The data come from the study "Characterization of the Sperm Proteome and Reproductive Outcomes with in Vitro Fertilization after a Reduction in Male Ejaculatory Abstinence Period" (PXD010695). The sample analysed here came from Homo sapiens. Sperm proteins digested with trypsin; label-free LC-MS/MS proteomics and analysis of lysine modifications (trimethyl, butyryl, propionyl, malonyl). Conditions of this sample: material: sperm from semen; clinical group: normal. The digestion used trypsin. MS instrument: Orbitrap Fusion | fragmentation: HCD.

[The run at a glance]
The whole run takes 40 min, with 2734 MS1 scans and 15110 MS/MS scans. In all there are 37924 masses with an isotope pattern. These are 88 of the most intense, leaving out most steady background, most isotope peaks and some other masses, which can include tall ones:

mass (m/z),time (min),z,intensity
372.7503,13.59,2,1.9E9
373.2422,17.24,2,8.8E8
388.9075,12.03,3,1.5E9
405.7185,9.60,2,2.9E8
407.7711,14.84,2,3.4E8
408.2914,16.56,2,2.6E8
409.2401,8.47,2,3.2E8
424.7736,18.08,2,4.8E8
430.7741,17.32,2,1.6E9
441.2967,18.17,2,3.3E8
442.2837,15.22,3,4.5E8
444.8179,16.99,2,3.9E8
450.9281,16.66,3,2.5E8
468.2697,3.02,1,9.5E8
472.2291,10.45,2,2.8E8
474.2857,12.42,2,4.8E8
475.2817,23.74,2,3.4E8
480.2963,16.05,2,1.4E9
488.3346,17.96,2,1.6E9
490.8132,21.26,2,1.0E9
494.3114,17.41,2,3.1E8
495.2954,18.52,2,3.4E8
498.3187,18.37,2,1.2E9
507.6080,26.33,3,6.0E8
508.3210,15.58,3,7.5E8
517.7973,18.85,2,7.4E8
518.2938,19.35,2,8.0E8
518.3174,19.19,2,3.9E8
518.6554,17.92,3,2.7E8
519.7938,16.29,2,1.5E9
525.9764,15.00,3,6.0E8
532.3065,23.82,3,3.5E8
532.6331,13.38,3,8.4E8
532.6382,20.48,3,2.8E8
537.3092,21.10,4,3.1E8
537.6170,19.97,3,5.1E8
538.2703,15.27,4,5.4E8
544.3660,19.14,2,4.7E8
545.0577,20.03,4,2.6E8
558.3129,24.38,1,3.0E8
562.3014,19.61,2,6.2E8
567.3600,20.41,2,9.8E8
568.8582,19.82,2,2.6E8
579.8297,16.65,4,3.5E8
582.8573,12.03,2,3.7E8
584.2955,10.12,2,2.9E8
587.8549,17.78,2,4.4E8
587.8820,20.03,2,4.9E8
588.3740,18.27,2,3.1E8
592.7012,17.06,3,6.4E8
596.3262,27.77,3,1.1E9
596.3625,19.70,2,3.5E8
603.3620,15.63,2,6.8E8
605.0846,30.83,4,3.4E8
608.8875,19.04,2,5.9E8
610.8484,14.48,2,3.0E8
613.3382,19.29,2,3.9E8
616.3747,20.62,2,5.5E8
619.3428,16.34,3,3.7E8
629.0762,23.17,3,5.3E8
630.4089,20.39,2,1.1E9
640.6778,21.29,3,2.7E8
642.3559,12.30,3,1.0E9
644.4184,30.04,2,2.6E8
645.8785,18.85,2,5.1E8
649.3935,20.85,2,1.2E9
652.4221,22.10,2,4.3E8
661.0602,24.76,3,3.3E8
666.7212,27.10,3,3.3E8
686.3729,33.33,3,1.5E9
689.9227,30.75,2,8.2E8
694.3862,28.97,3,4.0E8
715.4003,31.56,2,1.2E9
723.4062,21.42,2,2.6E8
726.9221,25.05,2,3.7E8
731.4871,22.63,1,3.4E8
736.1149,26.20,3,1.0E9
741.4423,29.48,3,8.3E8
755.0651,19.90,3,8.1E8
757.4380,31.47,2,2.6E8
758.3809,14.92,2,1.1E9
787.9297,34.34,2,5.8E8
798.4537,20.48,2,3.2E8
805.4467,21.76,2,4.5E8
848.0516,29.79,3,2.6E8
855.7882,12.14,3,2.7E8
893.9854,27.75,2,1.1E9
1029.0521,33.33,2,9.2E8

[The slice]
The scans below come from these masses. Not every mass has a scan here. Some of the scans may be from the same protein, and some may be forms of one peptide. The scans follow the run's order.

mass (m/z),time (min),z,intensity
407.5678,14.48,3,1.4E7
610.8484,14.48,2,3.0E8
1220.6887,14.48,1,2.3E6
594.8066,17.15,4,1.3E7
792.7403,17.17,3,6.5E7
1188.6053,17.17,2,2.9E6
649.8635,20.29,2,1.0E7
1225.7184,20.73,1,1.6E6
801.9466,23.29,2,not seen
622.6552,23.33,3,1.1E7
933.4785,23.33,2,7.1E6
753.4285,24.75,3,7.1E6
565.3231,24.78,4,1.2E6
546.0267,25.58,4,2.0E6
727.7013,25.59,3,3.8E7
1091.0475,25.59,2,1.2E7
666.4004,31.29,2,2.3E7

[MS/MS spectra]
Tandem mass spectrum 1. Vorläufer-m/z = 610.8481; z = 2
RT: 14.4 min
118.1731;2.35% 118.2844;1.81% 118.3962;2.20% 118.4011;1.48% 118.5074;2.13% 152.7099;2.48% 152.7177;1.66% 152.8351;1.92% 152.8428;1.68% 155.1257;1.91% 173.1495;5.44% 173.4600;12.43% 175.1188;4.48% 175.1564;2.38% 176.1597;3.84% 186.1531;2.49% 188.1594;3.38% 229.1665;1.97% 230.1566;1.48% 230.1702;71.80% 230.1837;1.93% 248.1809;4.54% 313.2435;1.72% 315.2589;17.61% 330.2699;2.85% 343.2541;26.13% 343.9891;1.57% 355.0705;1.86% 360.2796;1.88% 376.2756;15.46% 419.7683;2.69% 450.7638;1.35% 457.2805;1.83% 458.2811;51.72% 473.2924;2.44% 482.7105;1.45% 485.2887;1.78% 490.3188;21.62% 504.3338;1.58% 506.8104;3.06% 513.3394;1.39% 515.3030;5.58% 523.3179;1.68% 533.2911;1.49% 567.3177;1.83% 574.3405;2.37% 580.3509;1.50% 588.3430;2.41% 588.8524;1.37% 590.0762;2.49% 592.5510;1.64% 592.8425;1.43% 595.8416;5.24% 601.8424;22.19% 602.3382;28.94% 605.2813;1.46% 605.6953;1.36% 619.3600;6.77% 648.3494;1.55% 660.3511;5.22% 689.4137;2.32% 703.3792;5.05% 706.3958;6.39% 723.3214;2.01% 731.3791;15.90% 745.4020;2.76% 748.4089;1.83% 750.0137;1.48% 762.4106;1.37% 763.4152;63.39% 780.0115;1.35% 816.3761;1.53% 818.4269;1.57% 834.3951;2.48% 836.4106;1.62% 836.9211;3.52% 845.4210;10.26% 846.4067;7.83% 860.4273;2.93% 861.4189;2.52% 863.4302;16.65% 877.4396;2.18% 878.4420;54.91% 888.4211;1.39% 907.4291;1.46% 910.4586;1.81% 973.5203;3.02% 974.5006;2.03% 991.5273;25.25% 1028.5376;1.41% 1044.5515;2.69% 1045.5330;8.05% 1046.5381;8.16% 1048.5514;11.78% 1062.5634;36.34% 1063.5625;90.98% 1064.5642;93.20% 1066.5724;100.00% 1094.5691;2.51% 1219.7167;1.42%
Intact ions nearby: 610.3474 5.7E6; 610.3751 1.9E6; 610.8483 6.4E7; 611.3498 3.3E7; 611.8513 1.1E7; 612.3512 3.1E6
Matched peaks:
m/z 376.28: y1 +K(+229.16)
m/z 490.32: y2 +N
m/z 619.36: y3 +E
m/z 706.40: y4 +S
m/z 763.42: y5 +G
m/z 878.44: y6 +D
m/z 343.25: b1 +(+229.16)-I
m/z 458.28: b2 +D
m/z 515.30: b3 +G
m/z 602.34: b4 +S
m/z 731.38: b5 +E
m/z 845.42: b6 +N
m/z 473.29: y2-NH3
m/z 745.40: y5-H2O
m/z 860.43: y6-H2O
m/z 861.42: y6-NH3
m/z 315.26: a1
m/z 574.34: a4
m/z 703.38: a5
m/z 601.84: p-H2O++
m/z 230.17: tag ion
Assignment: (+229.16)-IDGSENK(+229.16) (99%)
Protein: A-kinase anchor protein 3 (AKAP3, O75969)

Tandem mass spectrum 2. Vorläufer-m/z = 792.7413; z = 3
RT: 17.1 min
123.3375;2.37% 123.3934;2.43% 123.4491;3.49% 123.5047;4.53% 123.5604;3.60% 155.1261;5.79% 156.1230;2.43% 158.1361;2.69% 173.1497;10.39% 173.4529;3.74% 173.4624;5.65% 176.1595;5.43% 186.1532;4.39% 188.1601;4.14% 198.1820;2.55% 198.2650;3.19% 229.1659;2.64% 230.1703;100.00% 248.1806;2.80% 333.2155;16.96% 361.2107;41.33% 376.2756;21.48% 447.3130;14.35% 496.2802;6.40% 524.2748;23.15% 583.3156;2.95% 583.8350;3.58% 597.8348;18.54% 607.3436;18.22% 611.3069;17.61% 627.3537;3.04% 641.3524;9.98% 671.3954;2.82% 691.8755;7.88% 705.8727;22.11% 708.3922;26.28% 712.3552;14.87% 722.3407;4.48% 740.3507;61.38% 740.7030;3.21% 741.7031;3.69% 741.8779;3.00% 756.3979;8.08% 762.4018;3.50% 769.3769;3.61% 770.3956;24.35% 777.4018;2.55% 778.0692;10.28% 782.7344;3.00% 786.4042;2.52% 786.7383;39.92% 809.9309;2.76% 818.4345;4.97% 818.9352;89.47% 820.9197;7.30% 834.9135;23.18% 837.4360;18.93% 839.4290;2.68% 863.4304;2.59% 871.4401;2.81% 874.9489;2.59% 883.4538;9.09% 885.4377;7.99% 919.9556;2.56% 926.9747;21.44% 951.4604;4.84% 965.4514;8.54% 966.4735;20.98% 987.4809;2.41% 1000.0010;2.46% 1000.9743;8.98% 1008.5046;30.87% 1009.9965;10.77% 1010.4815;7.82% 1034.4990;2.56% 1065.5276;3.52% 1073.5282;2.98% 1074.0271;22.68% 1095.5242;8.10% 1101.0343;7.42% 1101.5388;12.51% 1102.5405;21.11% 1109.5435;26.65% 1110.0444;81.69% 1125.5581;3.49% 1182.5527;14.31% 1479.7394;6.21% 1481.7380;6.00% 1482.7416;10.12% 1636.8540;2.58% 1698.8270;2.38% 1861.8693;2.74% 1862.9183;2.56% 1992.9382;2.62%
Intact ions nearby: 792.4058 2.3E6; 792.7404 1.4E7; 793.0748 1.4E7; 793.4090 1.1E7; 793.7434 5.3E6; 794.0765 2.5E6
Matched peaks:
m/z 376.28: y1 +K(+229.16)
m/z 447.31: y2 +A
m/z 607.34: y3 +C(+57.02)
m/z 708.39: y4 +T
m/z 837.44: y5 +E
m/z 966.47: y6 +E
m/z 1095.52: y7 +E
m/z 1182.55: y8 +S
m/z 1636.85: y10 +PK(+229.16)
m/z 818.94: y10++
m/z 883.45: y11++ +E
m/z 926.97: y12++ +S
m/z 1008.50: y13++ +Y
m/z 361.21: b1 +(+229.16)-M
m/z 524.27: b2 +Y
m/z 611.31: b3 +S
m/z 740.35: b4 +E
m/z 597.83: b6++ +PK(+229.16)
m/z 641.35: b7++ +S
m/z 705.87: b8++ +E
m/z 770.40: b9++ +E
m/z 834.91: b10++ +E
m/z 885.44: b11++ +T
m/z 965.45: b12++ +C(+57.02)
m/z 1000.97: b13++ +A
m/z 809.93: y10-H2O++
m/z 874.95: y11-NH3++
m/z 1000.00: y13-NH3++
m/z 722.34: b4-H2O
m/z 333.22: a1
m/z 496.28: a2
m/z 583.32: a3
m/z 712.36: a4
m/z 786.74: p-H2O+++
m/z 671.40: int. SEPK(+229.16)
m/z 230.17: tag ion
Assignment: (+229.16)-MYSEPK(+229.16)SEEETC(+57.02)AK(+229.16) (99%)
Protein: A-kinase anchor protein 3 (AKAP3, O75969)

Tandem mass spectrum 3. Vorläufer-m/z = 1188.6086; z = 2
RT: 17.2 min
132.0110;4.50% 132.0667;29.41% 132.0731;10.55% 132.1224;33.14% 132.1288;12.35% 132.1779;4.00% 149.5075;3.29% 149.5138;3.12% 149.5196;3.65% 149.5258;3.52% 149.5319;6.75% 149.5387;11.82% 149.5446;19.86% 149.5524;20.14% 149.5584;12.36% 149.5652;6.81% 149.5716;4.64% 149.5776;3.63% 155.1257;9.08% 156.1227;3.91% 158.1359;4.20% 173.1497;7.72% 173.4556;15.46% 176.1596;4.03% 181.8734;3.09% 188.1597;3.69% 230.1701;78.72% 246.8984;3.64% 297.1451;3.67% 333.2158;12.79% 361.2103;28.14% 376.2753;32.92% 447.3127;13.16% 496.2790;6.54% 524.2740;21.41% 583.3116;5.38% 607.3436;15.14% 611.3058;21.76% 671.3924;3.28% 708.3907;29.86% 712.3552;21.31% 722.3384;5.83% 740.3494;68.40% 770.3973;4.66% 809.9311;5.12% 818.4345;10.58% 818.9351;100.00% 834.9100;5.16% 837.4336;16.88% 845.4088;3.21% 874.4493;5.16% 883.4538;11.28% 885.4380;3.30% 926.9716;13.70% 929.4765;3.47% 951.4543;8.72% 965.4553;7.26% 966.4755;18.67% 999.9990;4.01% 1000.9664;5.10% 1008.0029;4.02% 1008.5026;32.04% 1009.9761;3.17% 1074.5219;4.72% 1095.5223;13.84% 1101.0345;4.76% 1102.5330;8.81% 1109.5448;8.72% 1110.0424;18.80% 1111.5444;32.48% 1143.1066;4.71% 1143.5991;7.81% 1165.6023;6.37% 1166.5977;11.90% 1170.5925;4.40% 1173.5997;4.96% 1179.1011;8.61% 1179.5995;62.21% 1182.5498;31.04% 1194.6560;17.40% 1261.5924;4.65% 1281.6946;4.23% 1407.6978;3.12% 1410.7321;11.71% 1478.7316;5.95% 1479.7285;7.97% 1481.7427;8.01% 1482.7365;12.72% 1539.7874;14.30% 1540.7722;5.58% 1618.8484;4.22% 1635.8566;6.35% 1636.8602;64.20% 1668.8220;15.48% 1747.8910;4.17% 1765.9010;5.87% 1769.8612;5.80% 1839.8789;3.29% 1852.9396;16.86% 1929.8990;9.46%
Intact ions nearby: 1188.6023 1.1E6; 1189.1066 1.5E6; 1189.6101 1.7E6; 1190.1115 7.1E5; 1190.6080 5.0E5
The same neutral mass as scan 2, in a different charge state and at about the same time. Shared peaks include scan 2's y6, y7, y8, y10, y10++, y11++, y12++ and y13++.
Matched peaks:
m/z 376.28: y1 +K(+229.16)
m/z 447.31: y2 +A
m/z 607.34: y3 +C(+57.02)
m/z 708.39: y4 +T
m/z 837.43: y5 +E
m/z 966.48: y6 +E
m/z 1095.52: y7 +E
m/z 1182.55: y8 +S
m/z 1636.86: y10 +PK(+229.16)
m/z 818.94: y10++
m/z 1765.90: y11 +E
m/z 883.45: y11++
m/z 1852.94: y12 +S
m/z 926.97: y12++
m/z 1008.50: y13++ +Y
m/z 361.21: b1 +(+229.16)-M
m/z 524.27: b2 +Y
m/z 611.31: b3 +S
m/z 740.35: b4 +E
m/z 1194.66: b6 +PK(+229.16)
m/z 1281.69: b7 +S
m/z 1410.73: b8 +E
m/z 1539.79: b9 +E
m/z 770.40: b9++
m/z 1668.82: b10 +E
m/z 834.91: b10++
m/z 1769.86: b11 +T
m/z 885.44: b11++
m/z 1929.90: b12 +C(+57.02)
m/z 965.46: b12++
m/z 1000.97: b13++ +A
m/z 1618.85: y10-H2O
m/z 809.93: y10-H2O++
m/z 1747.89: y11-H2O
m/z 874.45: y11-H2O++
m/z 1000.00: y13-NH3++
m/z 722.34: b4-H2O
m/z 333.22: a1
m/z 496.28: a2
m/z 583.31: a3
m/z 712.36: a4
m/z 1179.60: p-H2O++
m/z 671.39: int. SEPK(+229.16)
m/z 929.48: int. PK(+229.16)SEEE
m/z 230.17: tag ion
Assignment: (+229.16)-MYSEPK(+229.16)SEEETC(+57.02)AK(+229.16) (99%)
Protein: A-kinase anchor protein 3 (AKAP3, O75969)

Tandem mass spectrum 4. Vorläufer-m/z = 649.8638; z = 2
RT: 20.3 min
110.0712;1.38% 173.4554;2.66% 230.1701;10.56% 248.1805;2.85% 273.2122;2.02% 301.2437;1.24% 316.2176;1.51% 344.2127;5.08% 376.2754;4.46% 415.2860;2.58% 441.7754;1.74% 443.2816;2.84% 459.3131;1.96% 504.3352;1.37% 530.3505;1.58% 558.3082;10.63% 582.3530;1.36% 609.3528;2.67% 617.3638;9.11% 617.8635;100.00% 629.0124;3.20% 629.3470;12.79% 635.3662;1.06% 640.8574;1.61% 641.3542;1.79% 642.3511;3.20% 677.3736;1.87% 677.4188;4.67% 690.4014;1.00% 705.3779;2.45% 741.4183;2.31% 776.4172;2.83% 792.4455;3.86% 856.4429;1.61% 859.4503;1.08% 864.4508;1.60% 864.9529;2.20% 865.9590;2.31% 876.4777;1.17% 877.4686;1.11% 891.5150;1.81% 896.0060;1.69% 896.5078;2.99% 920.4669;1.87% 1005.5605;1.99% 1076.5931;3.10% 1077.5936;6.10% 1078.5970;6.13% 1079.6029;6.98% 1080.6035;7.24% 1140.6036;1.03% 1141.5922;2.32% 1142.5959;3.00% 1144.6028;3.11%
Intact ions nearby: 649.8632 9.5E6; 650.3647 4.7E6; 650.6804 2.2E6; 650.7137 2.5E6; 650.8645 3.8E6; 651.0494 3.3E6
Matched peaks:
m/z 376.28: y1 +K(+229.16)
m/z 741.42: y4 +FAM(+15.99)
m/z 856.44: y5 +N(+0.98)
m/z 344.21: b1 +(+229.16)-N
m/z 443.28: b2 +V
m/z 558.31: b3 +N(+0.98)
m/z 705.38: b4 +F
m/z 776.42: b5 +A
m/z 459.31: y2-CH4SO
m/z 530.35: y3-CH4SO
m/z 677.42: y4-CH4SO
m/z 792.45: y5-CH4SO
m/z 891.52: y6-CH4SO
m/z 859.45: b6-CH4SO
m/z 316.22: a1
m/z 415.29: a2
m/z 617.86: p-CH4SO++
m/z 640.86: p-H2O++
m/z 641.35: p-NH3++
m/z 230.17: tag ion
Assignment: (+229.16)-NVN(+0.98)FAM(+15.99)K(+229.16) (90%)
Protein: A-kinase anchor protein 3 (AKAP3, O75969)

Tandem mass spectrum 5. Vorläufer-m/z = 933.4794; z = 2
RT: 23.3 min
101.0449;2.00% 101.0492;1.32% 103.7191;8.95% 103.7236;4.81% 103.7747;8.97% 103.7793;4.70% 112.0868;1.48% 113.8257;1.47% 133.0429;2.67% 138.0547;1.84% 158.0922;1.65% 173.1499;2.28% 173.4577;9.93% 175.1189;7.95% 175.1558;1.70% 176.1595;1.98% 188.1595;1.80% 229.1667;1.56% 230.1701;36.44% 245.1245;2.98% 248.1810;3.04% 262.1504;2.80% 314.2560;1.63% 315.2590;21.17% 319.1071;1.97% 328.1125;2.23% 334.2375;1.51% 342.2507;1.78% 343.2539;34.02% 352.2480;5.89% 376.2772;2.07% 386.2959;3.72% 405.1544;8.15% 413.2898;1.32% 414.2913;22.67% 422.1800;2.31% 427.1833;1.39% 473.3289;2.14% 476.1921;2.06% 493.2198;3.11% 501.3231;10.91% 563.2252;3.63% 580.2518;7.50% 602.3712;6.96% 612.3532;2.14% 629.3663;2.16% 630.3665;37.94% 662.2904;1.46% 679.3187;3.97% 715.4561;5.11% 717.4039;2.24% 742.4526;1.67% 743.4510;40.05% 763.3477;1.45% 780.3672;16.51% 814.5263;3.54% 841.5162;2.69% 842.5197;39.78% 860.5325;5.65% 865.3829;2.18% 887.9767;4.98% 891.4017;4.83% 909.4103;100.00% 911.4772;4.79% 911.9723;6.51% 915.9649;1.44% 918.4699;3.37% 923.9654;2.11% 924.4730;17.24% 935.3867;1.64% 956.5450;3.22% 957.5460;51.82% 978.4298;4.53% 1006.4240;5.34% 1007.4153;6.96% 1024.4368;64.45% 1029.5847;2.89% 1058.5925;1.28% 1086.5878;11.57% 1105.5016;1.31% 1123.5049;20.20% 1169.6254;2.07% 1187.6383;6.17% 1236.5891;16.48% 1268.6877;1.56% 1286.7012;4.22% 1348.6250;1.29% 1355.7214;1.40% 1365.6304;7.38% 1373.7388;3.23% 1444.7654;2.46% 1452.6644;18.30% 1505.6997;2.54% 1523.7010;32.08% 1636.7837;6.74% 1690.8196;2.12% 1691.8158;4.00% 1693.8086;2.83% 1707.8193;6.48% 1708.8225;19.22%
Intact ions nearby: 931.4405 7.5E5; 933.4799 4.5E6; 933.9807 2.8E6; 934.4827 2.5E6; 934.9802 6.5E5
Matched peaks:
m/z 175.12: y1 +R
m/z 262.15: y2 +S
m/z 422.18: y3 +C(+57.02)
m/z 493.22: y4 +A
m/z 580.25: y5 +S
m/z 679.32: y6 +V
m/z 780.37: y7 +T
m/z 909.41: y8 +E
m/z 1024.44: y9 +N(+0.98)
m/z 1123.50: y10 +V
m/z 1236.59: y11 +L
m/z 1365.63: y12 +E
m/z 1452.66: y13 +S
m/z 1523.70: y14 +A
m/z 343.25: b1 +(+229.16)-I
m/z 414.29: b2 +A
m/z 501.32: b3 +S
m/z 630.37: b4 +E
m/z 743.45: b5 +L
m/z 842.52: b6 +V
m/z 957.55: b7 +N(+0.98)
m/z 1086.59: b8 +E
m/z 1187.64: b9 +T
m/z 1286.70: b10 +V
m/z 1373.74: b11 +S
m/z 1444.77: b12 +A
m/z 158.09: y1-NH3
m/z 245.12: y2-NH3
m/z 405.15: y3-NH3
m/z 476.19: y4-NH3
m/z 563.23: y5-NH3
m/z 662.29: y6-NH3
m/z 763.35: y7-NH3
m/z 891.40: y8-H2O
m/z 1006.42: y9-H2O
m/z 1007.42: y9-NH3
m/z 1105.50: y10-H2O
m/z 1505.70: y14-H2O
m/z 612.35: b4-H2O
m/z 1169.63: b9-H2O
m/z 1268.69: b10-H2O
m/z 1355.72: b11-H2O
m/z 315.26: a1
m/z 386.30: a2
m/z 473.33: a3
m/z 602.37: a4
m/z 715.46: a5
m/z 814.53: a6
m/z 1058.59: a8
m/z 924.47: p-H2O++
m/z 319.11: int. SAC(+57.02)
m/z 112.09: imm. R-NH3
m/z 133.04: imm. C(cam)
m/z 230.17: tag ion
Assignment: (+229.16)-IASELVN(+0.98)ETVSAC(+57.02)SR (99%)
Protein: A-kinase anchor protein 3 (AKAP3, O75969)

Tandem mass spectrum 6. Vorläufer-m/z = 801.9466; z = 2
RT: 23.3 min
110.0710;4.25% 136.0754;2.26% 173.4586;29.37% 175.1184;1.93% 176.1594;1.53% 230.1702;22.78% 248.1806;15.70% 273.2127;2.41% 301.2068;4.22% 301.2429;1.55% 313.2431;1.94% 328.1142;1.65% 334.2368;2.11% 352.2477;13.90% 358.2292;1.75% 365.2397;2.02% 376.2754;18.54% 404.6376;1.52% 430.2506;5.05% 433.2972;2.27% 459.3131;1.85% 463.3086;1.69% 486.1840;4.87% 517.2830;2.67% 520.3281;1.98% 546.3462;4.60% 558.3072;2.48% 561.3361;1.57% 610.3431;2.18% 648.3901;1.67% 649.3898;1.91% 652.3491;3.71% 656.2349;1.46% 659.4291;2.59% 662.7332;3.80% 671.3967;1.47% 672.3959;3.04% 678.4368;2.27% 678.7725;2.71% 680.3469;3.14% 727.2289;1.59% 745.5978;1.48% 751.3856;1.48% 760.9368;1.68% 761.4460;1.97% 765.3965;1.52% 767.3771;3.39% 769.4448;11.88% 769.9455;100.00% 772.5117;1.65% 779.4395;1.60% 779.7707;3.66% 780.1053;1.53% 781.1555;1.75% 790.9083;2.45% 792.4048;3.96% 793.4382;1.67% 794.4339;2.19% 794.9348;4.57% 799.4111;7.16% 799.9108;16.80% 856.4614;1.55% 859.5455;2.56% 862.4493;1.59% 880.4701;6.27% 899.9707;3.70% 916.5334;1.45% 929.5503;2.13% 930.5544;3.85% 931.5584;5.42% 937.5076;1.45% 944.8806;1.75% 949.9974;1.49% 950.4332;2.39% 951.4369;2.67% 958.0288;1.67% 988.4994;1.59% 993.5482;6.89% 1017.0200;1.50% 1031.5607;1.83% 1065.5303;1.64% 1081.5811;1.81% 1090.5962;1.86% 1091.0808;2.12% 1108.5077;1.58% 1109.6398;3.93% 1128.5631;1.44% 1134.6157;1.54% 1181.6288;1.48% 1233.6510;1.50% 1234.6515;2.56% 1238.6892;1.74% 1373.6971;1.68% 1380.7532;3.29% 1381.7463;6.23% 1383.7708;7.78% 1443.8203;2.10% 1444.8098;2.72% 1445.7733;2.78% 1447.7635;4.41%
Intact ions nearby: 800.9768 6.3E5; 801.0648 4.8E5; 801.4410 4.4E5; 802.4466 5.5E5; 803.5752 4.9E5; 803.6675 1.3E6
Matched peaks:
m/z 376.28: y1 +K(+229.16)
m/z 610.34: y3 +SM(+15.99)
m/z 301.21: b1 +(+229.16)-A
m/z 430.25: b2 +E
m/z 517.28: b3 +S
m/z 680.35: b4 +Y
m/z 767.38: b5 +S
m/z 880.47: b6 +L
m/z 993.55: b7 +I
m/z 459.31: y2-CH4SO
m/z 546.35: y3-CH4SO
m/z 659.43: y4-CH4SO
m/z 772.51: y5-CH4SO
m/z 859.55: y6-CH4SO
m/z 1109.64: y8-CH4SO
m/z 1238.69: y9-CH4SO
m/z 862.45: b6-H2O
m/z 273.21: a1
m/z 652.35: a4
m/z 769.95: p-CH4SO++
m/z 793.44: p-NH3++
m/z 136.08: imm. Y
m/z 230.17: tag ion
Assignment: (+229.16)-AESYSLISM(+15.99)K(+229.16) (90%)
Protein: A-kinase anchor protein 3 (AKAP3, O75969)

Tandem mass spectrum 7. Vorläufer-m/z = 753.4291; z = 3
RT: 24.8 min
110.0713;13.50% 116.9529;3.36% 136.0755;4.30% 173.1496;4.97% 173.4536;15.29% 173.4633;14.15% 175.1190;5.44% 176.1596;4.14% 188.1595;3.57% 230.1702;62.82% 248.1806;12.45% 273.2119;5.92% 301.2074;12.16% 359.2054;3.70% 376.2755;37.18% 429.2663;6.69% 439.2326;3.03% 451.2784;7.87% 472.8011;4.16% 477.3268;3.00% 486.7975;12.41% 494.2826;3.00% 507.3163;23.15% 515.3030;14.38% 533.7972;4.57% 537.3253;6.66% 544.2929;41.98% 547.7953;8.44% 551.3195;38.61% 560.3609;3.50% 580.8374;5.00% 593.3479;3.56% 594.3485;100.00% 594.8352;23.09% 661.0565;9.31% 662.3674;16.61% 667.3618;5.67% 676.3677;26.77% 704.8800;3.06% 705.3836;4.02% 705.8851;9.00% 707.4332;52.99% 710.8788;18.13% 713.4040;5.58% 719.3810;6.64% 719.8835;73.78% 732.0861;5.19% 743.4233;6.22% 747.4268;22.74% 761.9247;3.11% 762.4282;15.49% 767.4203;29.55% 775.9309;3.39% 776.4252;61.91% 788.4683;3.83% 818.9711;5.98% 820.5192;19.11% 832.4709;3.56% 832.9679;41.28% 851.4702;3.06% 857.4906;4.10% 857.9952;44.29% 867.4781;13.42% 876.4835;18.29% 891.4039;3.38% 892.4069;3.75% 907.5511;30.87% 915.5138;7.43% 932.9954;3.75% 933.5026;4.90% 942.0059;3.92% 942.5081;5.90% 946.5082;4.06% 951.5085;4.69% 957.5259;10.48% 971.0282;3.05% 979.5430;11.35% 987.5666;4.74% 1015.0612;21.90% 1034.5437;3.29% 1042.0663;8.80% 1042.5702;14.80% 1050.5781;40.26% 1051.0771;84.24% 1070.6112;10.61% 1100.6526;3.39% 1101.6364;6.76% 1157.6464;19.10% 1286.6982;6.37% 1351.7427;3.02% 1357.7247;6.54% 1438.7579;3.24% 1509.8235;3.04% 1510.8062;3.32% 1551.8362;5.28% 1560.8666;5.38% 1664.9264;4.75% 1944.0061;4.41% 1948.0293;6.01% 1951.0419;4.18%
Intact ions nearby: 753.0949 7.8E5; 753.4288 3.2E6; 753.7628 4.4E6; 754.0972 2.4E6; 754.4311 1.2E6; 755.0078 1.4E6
Matched peaks:
m/z 376.28: y1 +K(+229.16)
m/z 507.32: y2 +M
m/z 594.35: y3 +S
m/z 707.43: y4 +I
m/z 820.52: y5 +L
m/z 907.55: y6 +S
m/z 1070.61: y7 +Y
m/z 1157.65: y8 +S
m/z 1286.70: y9 +E
m/z 1357.72: y10 +A
m/z 858.00: y11++ +K(+229.16)
m/z 915.51: y12++ +D
m/z 979.54: y13++ +Q
m/z 301.21: b1 +(+229.16)-A
m/z 429.27: b2 +Q
m/z 544.29: b3 +D
m/z 451.28: b4++ +K(+229.16)
m/z 486.80: b5++ +A
m/z 1101.64: b6 +E
m/z 551.32: b6++
m/z 594.84: b7++ +S
m/z 676.37: b8++ +Y
m/z 1438.76: b9 +S
m/z 719.88: b9++
m/z 1551.84: b10 +L
m/z 776.43: b10++
m/z 1664.93: b11 +I
m/z 832.97: b11++
m/z 876.48: b12++ +S
m/z 942.01: b13++ +M
m/z 971.03: y13-NH3++
m/z 667.36: b8-H2O++
m/z 710.88: b9-H2O++
m/z 767.42: b10-H2O++
m/z 867.48: b12-H2O++
m/z 933.00: b13-H2O++
m/z 273.21: a1
m/z 747.43: p-H2O+++
m/z 136.08: imm. Y
m/z 230.17: tag ion
m/z 933.50: b13-H2O++ M+1
m/z 942.51: b13++ M+1
Assignment: (+229.16)-AQDK(+229.16)AESYSLISMK(+229.16) (99%)
Protein: A-kinase anchor protein 3 (AKAP3, O75969)

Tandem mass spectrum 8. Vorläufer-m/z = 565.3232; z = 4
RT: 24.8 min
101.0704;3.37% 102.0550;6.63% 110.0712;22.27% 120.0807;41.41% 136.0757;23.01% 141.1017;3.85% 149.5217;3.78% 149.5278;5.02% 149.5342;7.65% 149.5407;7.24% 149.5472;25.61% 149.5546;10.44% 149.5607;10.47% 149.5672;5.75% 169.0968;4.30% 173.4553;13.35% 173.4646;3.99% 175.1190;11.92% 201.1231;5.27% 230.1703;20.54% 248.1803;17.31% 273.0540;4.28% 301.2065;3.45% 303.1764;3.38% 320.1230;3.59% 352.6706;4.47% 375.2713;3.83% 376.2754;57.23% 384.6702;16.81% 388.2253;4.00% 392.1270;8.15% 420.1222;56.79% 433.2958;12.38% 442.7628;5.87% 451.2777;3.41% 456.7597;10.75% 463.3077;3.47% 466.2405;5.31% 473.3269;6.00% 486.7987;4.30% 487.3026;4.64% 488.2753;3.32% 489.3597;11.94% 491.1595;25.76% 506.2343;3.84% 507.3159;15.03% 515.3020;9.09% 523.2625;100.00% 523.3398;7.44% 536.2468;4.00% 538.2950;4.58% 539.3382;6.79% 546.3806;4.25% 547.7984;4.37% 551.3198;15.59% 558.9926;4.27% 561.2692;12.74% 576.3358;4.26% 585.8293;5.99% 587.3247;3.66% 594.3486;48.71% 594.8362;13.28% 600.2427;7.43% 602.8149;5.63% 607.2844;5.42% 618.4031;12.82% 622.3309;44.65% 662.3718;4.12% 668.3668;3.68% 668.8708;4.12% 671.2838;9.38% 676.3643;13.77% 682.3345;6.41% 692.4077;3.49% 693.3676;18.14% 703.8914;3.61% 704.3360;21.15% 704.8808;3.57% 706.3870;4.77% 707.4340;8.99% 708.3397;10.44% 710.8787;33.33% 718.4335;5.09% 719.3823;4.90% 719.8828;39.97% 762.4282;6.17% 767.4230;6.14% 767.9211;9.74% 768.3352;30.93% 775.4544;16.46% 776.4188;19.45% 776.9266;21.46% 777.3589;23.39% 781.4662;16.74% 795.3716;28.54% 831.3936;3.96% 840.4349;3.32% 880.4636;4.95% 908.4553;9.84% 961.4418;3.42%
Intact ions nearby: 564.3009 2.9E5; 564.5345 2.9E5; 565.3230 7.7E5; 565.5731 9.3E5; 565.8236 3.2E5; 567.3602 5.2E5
The same neutral mass as scan 7, in a different charge state and at about the same time. Shared peaks include scan 7's b7++, b8++, b9++, b10++, y1, y2, y3 and y4.
Matched peaks:
m/z 376.28: y1 +K(+229.16)
m/z 507.32: y2 +M
m/z 594.35: y3 +S
m/z 707.43: y4 +I
m/z 301.21: b1 +(+229.16)-A
m/z 451.28: b4++ +QDK(+229.16)
m/z 486.80: b5++ +A
m/z 551.32: b6++ +E
m/z 594.84: b7++ +S
m/z 676.36: b8++ +Y
m/z 719.88: b9++ +S
m/z 776.42: b10++ +L
m/z 576.34: y3-H2O
m/z 442.76: b4-NH3++
m/z 585.83: b7-H2O++
m/z 710.88: b9-H2O++
m/z 767.42: b10-H2O++
m/z 767.92: b10-NH3++
m/z 101.07: imm. Q
m/z 102.06: imm. E
m/z 136.08: imm. Y
m/z 230.17: tag ion
m/z 487.30: b5++ M+1
m/z 776.93: b10++ M+1
Assignment: (+229.16)-AQDK(+229.16)AESYSLISMK(+229.16) (99%)
Protein: A-kinase anchor protein 3 (AKAP3, O75969)

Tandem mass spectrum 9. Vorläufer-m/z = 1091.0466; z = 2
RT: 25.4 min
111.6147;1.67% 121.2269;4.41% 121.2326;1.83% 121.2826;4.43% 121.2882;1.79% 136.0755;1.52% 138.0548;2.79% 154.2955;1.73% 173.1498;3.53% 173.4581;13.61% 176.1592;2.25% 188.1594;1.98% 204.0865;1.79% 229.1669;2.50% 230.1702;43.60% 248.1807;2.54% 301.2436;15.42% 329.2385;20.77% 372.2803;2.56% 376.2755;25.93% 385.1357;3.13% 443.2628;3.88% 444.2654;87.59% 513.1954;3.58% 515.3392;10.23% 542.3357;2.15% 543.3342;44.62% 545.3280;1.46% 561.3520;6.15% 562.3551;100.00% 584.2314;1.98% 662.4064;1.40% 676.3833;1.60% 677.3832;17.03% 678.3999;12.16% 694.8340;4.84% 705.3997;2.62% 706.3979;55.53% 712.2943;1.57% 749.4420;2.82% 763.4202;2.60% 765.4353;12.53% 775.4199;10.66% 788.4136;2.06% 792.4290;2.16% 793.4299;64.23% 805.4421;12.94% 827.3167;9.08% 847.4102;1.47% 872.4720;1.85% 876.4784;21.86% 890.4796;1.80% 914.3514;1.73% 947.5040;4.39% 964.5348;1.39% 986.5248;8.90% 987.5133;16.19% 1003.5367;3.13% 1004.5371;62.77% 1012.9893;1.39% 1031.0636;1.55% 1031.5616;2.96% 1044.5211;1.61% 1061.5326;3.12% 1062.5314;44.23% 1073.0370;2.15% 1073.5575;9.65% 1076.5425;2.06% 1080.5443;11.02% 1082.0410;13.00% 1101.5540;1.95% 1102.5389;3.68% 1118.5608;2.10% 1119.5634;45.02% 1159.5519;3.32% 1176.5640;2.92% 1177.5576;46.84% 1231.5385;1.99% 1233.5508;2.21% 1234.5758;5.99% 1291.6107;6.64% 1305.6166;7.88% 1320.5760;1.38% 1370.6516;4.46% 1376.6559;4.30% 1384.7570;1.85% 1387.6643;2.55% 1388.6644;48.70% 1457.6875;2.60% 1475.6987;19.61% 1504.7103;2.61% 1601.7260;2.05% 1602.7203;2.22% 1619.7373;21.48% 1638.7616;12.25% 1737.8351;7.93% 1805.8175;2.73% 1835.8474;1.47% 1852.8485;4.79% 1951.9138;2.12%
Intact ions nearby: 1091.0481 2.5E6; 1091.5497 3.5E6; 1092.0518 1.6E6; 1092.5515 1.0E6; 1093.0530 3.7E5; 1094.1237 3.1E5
Matched peaks:
m/z 376.28: y1 +K(+229.16)
m/z 562.36: y2 +W
m/z 677.38: y3 +D
m/z 805.44: y4 +Q
m/z 876.48: y5 +A
m/z 1004.54: y6 +Q
m/z 1119.56: y7 +N(+0.98)
m/z 1291.61: y9 +GD
m/z 1388.66: y10 +P
m/z 694.83: y10++
m/z 1475.70: y11 +S
m/z 1638.76: y12 +Y
m/z 1737.84: y13 +V
m/z 1852.85: y14 +D
m/z 329.24: b1 +(+229.16)-V
m/z 444.27: b2 +D
m/z 543.33: b3 +V
m/z 706.40: b4 +Y
m/z 793.43: b5 +S
m/z 890.48: b6 +P
m/z 947.50: b7 +G
m/z 1062.53: b8 +D
m/z 1177.56: b9 +N(+0.98)
m/z 1305.62: b10 +Q
m/z 1376.66: b11 +A
m/z 1504.71: b12 +Q
m/z 1619.74: b13 +D
m/z 1805.82: b14 +W
m/z 545.33: y2-NH3
m/z 788.41: y4-NH3
m/z 986.52: y6-H2O
m/z 987.51: y6-NH3
m/z 1101.55: y7-H2O
m/z 1102.54: y7-NH3
m/z 1370.65: y10-H2O
m/z 1457.69: y11-H2O
m/z 775.42: b5-H2O
m/z 872.47: b6-H2O
m/z 1044.52: b8-H2O
m/z 1159.55: b9-H2O
m/z 1601.73: b13-H2O
m/z 1602.72: b13-NH3
m/z 301.24: a1
m/z 515.34: a3
m/z 678.40: a4
m/z 765.44: a5
m/z 1082.04: p-H2O++
m/z 385.14: int. PGDN(+0.98)
m/z 513.20: int. PGDN(+0.98)Q
m/z 584.23: int. PGDN(+0.98)QA
m/z 136.08: imm. Y
m/z 230.17: tag ion
Assignment: (+229.16)-VDVYSPGDN(+0.98)QAQDWK(+229.16) (99%)
Protein: A-kinase anchor protein 3 (AKAP3, O75969)

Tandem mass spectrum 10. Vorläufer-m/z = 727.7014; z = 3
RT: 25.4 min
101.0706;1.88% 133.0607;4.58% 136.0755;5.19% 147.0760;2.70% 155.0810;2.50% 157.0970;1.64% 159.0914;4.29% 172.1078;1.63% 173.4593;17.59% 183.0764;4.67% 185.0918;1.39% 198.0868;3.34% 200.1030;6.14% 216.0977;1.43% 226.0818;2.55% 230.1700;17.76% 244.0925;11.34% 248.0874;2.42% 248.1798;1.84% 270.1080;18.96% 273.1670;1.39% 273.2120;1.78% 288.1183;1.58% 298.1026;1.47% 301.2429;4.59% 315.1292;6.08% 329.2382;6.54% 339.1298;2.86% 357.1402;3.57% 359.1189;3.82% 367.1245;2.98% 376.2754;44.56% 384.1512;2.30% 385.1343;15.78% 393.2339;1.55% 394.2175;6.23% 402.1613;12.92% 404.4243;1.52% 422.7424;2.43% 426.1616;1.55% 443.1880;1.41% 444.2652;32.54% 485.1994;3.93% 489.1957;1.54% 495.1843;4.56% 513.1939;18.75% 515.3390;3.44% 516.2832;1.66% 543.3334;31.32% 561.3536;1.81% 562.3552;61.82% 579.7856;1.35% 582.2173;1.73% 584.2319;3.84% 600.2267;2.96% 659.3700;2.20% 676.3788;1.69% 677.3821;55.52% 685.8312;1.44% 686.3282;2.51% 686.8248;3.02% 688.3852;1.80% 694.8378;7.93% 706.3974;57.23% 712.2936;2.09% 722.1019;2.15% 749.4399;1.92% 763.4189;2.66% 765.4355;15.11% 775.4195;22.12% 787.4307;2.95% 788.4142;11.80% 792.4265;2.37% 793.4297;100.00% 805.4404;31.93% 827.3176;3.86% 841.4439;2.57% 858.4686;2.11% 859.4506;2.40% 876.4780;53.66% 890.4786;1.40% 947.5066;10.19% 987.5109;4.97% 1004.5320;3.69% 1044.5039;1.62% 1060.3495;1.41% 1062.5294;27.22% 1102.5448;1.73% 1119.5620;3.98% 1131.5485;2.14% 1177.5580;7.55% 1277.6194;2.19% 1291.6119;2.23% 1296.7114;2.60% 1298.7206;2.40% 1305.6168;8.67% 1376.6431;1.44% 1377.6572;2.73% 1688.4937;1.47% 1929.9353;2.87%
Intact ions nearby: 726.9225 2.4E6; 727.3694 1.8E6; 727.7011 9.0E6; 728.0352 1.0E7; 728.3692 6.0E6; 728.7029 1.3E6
Same neutral mass as scan 9, in a different charge state and at about the same time. Shared peaks include that scan's y2, y3, y4, y5, y6, y7, y9 and y10++.
Matched peaks:
m/z 376.28: y1 +K(+229.16)
m/z 562.36: y2 +W
m/z 677.38: y3 +D
m/z 805.44: y4 +Q
m/z 876.48: y5 +A
m/z 1004.53: y6 +Q
m/z 1119.56: y7 +N(+0.98)
m/z 1291.61: y9 +GD
m/z 694.84: y10++ +P
m/z 329.24: b1 +(+229.16)-V
m/z 444.27: b2 +D
m/z 543.33: b3 +V
m/z 706.40: b4 +Y
m/z 793.43: b5 +S
m/z 890.48: b6 +P
m/z 947.51: b7 +G
m/z 1062.53: b8 +D
m/z 1177.56: b9 +N(+0.98)
m/z 1305.62: b10 +Q
m/z 1376.64: b11 +A
m/z 273.17: y2-NH3++
m/z 659.37: y3-H2O
m/z 787.43: y4-H2O
m/z 788.41: y4-NH3
m/z 394.22: y4-H2O++
m/z 858.47: y5-H2O
m/z 859.45: y5-NH3
m/z 987.51: y6-NH3
m/z 1102.54: y7-NH3
m/z 685.83: y10-H2O++
m/z 686.33: y10-NH3++
m/z 688.39: b4-H2O
m/z 775.42: b5-H2O
m/z 301.24: a1
m/z 515.34: a3
m/z 765.44: a5
m/z 1277.62: a10
m/z 155.08: int. PG
m/z 157.10: int. SP-CO
m/z 172.11: int. QA-CO
m/z 185.09: int. SP
m/z 200.10: int. QA
m/z 216.10: int. N(+0.98)Q-CO
m/z 244.09: int. N(+0.98)Q
m/z 270.11: int. PGD
m/z 315.13: int. N(+0.98)QA
m/z 357.14: int. SPGD
m/z 359.12: int. DN(+0.98)Q
m/z 385.13: int. PGDN(+0.98)
m/z 443.19: int. N(+0.98)QAQ
m/z 513.19: int. PGDN(+0.98)Q
m/z 584.23: int. PGDN(+0.98)QA
m/z 101.07: imm. Q
m/z 136.08: imm. Y
m/z 159.09: imm. W
m/z 230.17: tag ion
m/z 686.82: y10-NH3++ M+1
Assignment: (+229.16)-VDVYSPGDN(+0.98)QAQDWK(+229.16) (99%)
Protein: A-kinase anchor protein 3 (AKAP3, O75969)

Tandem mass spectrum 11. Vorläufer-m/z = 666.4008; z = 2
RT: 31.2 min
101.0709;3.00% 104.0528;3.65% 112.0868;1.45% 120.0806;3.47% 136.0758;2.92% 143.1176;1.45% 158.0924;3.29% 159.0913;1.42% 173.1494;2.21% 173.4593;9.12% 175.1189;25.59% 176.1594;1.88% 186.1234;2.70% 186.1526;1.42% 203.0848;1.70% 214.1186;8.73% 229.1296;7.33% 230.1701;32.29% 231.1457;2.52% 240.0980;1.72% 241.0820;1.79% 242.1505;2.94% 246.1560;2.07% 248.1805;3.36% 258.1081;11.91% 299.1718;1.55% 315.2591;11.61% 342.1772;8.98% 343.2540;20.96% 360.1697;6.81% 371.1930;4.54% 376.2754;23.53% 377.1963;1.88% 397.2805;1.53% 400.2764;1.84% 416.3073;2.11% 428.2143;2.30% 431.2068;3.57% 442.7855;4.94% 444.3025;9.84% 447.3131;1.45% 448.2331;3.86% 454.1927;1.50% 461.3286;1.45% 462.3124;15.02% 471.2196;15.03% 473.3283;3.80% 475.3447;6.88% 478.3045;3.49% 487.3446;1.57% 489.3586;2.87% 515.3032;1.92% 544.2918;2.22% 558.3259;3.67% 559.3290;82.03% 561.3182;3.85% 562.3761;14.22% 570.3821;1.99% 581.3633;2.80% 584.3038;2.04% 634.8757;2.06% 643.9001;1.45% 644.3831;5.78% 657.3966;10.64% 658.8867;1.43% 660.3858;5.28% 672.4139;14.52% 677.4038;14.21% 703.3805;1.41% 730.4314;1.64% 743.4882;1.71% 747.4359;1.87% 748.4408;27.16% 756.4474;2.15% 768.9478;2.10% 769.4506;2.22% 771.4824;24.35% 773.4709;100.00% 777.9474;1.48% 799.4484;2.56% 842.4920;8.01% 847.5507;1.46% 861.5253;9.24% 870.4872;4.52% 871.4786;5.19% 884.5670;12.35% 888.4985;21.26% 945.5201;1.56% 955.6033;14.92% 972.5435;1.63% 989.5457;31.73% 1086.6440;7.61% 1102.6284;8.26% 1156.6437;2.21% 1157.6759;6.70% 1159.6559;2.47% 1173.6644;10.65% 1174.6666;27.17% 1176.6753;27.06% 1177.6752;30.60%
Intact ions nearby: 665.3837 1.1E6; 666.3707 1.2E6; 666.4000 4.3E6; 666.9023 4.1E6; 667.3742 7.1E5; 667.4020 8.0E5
Matched peaks:
m/z 175.12: y1 +R
m/z 246.16: y2 +A
m/z 377.20: y3 +M
m/z 448.23: y4 +A
m/z 561.32: y5 +I
m/z 660.39: y6 +V
m/z 773.47: y7 +L
m/z 888.50: y8 +N(+0.98)
m/z 989.55: y9 +T
m/z 343.25: b1 +(+229.16)-L
m/z 444.30: b2 +T
m/z 559.33: b3 +N(+0.98)
m/z 672.41: b4 +L
m/z 771.48: b5 +V
m/z 884.57: b6 +I
m/z 955.60: b7 +A
m/z 1086.64: b8 +M
m/z 1157.68: b9 +A
m/z 158.09: y1-NH3
m/z 229.13: y2-NH3
m/z 360.17: y3-NH3
m/z 431.21: y4-NH3
m/z 544.29: y5-NH3
m/z 756.45: y7-NH3
m/z 871.48: y8-NH3
m/z 315.26: a1
m/z 416.31: a2
m/z 743.49: a5
m/z 657.40: p-H2O++
m/z 203.08: int. AM
m/z 397.28: int. LVIA
m/z 104.05: imm. M
m/z 112.09: imm. R-NH3
m/z 230.17: tag ion
Assignment: (+229.16)-LTN(+0.98)LVIAMAR (99%)
Protein: A-kinase anchor protein 3 (AKAP3, O75969)

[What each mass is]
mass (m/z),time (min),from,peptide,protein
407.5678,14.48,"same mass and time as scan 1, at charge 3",(+229.16)-IDGSENK(+229.16),AKAP3
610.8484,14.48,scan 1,(+229.16)-IDGSENK(+229.16),AKAP3
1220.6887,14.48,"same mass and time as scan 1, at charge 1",(+229.16)-IDGSENK(+229.16),AKAP3
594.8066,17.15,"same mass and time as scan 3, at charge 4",(+229.16)-MYSEPK(+229.16)SEEETC(+57.02)AK(+229.16),AKAP3
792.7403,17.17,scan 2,(+229.16)-MYSEPK(+229.16)SEEETC(+57.02)AK(+229.16),AKAP3
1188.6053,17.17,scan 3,(+229.16)-MYSEPK(+229.16)SEEETC(+57.02)AK(+229.16),AKAP3
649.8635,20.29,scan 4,(+229.16)-NVN(+0.98)FAM(+15.99)K(+229.16),AKAP3
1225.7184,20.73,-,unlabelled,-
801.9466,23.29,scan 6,(+229.16)-AESYSLISM(+15.99)K(+229.16),AKAP3
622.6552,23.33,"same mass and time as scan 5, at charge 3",(+229.16)-IASELVN(+0.98)ETVSAC(+57.02)SR,AKAP3
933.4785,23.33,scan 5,(+229.16)-IASELVN(+0.98)ETVSAC(+57.02)SR,AKAP3
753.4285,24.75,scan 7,(+229.16)-AQDK(+229.16)AESYSLISMK(+229.16),AKAP3
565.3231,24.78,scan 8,(+229.16)-AQDK(+229.16)AESYSLISMK(+229.16),AKAP3
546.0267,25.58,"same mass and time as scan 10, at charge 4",(+229.16)-VDVYSPGDN(+0.98)QAQDWK(+229.16),AKAP3
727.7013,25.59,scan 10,(+229.16)-VDVYSPGDN(+0.98)QAQDWK(+229.16),AKAP3
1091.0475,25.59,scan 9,(+229.16)-VDVYSPGDN(+0.98)QAQDWK(+229.16),AKAP3
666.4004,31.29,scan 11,(+229.16)-LTN(+0.98)LVIAMAR,AKAP3

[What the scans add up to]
- Scans 1, 2, 3, 4, 5, 6, 7, 8, 9, 10 and 11: 8 peptides of A-kinase anchor protein 3 (AKAP3, O75969). These scans cover residues 17-31, 131-140, 147-153, 174-188, 397-410, 419-425 and 434-447 of its 853 residues.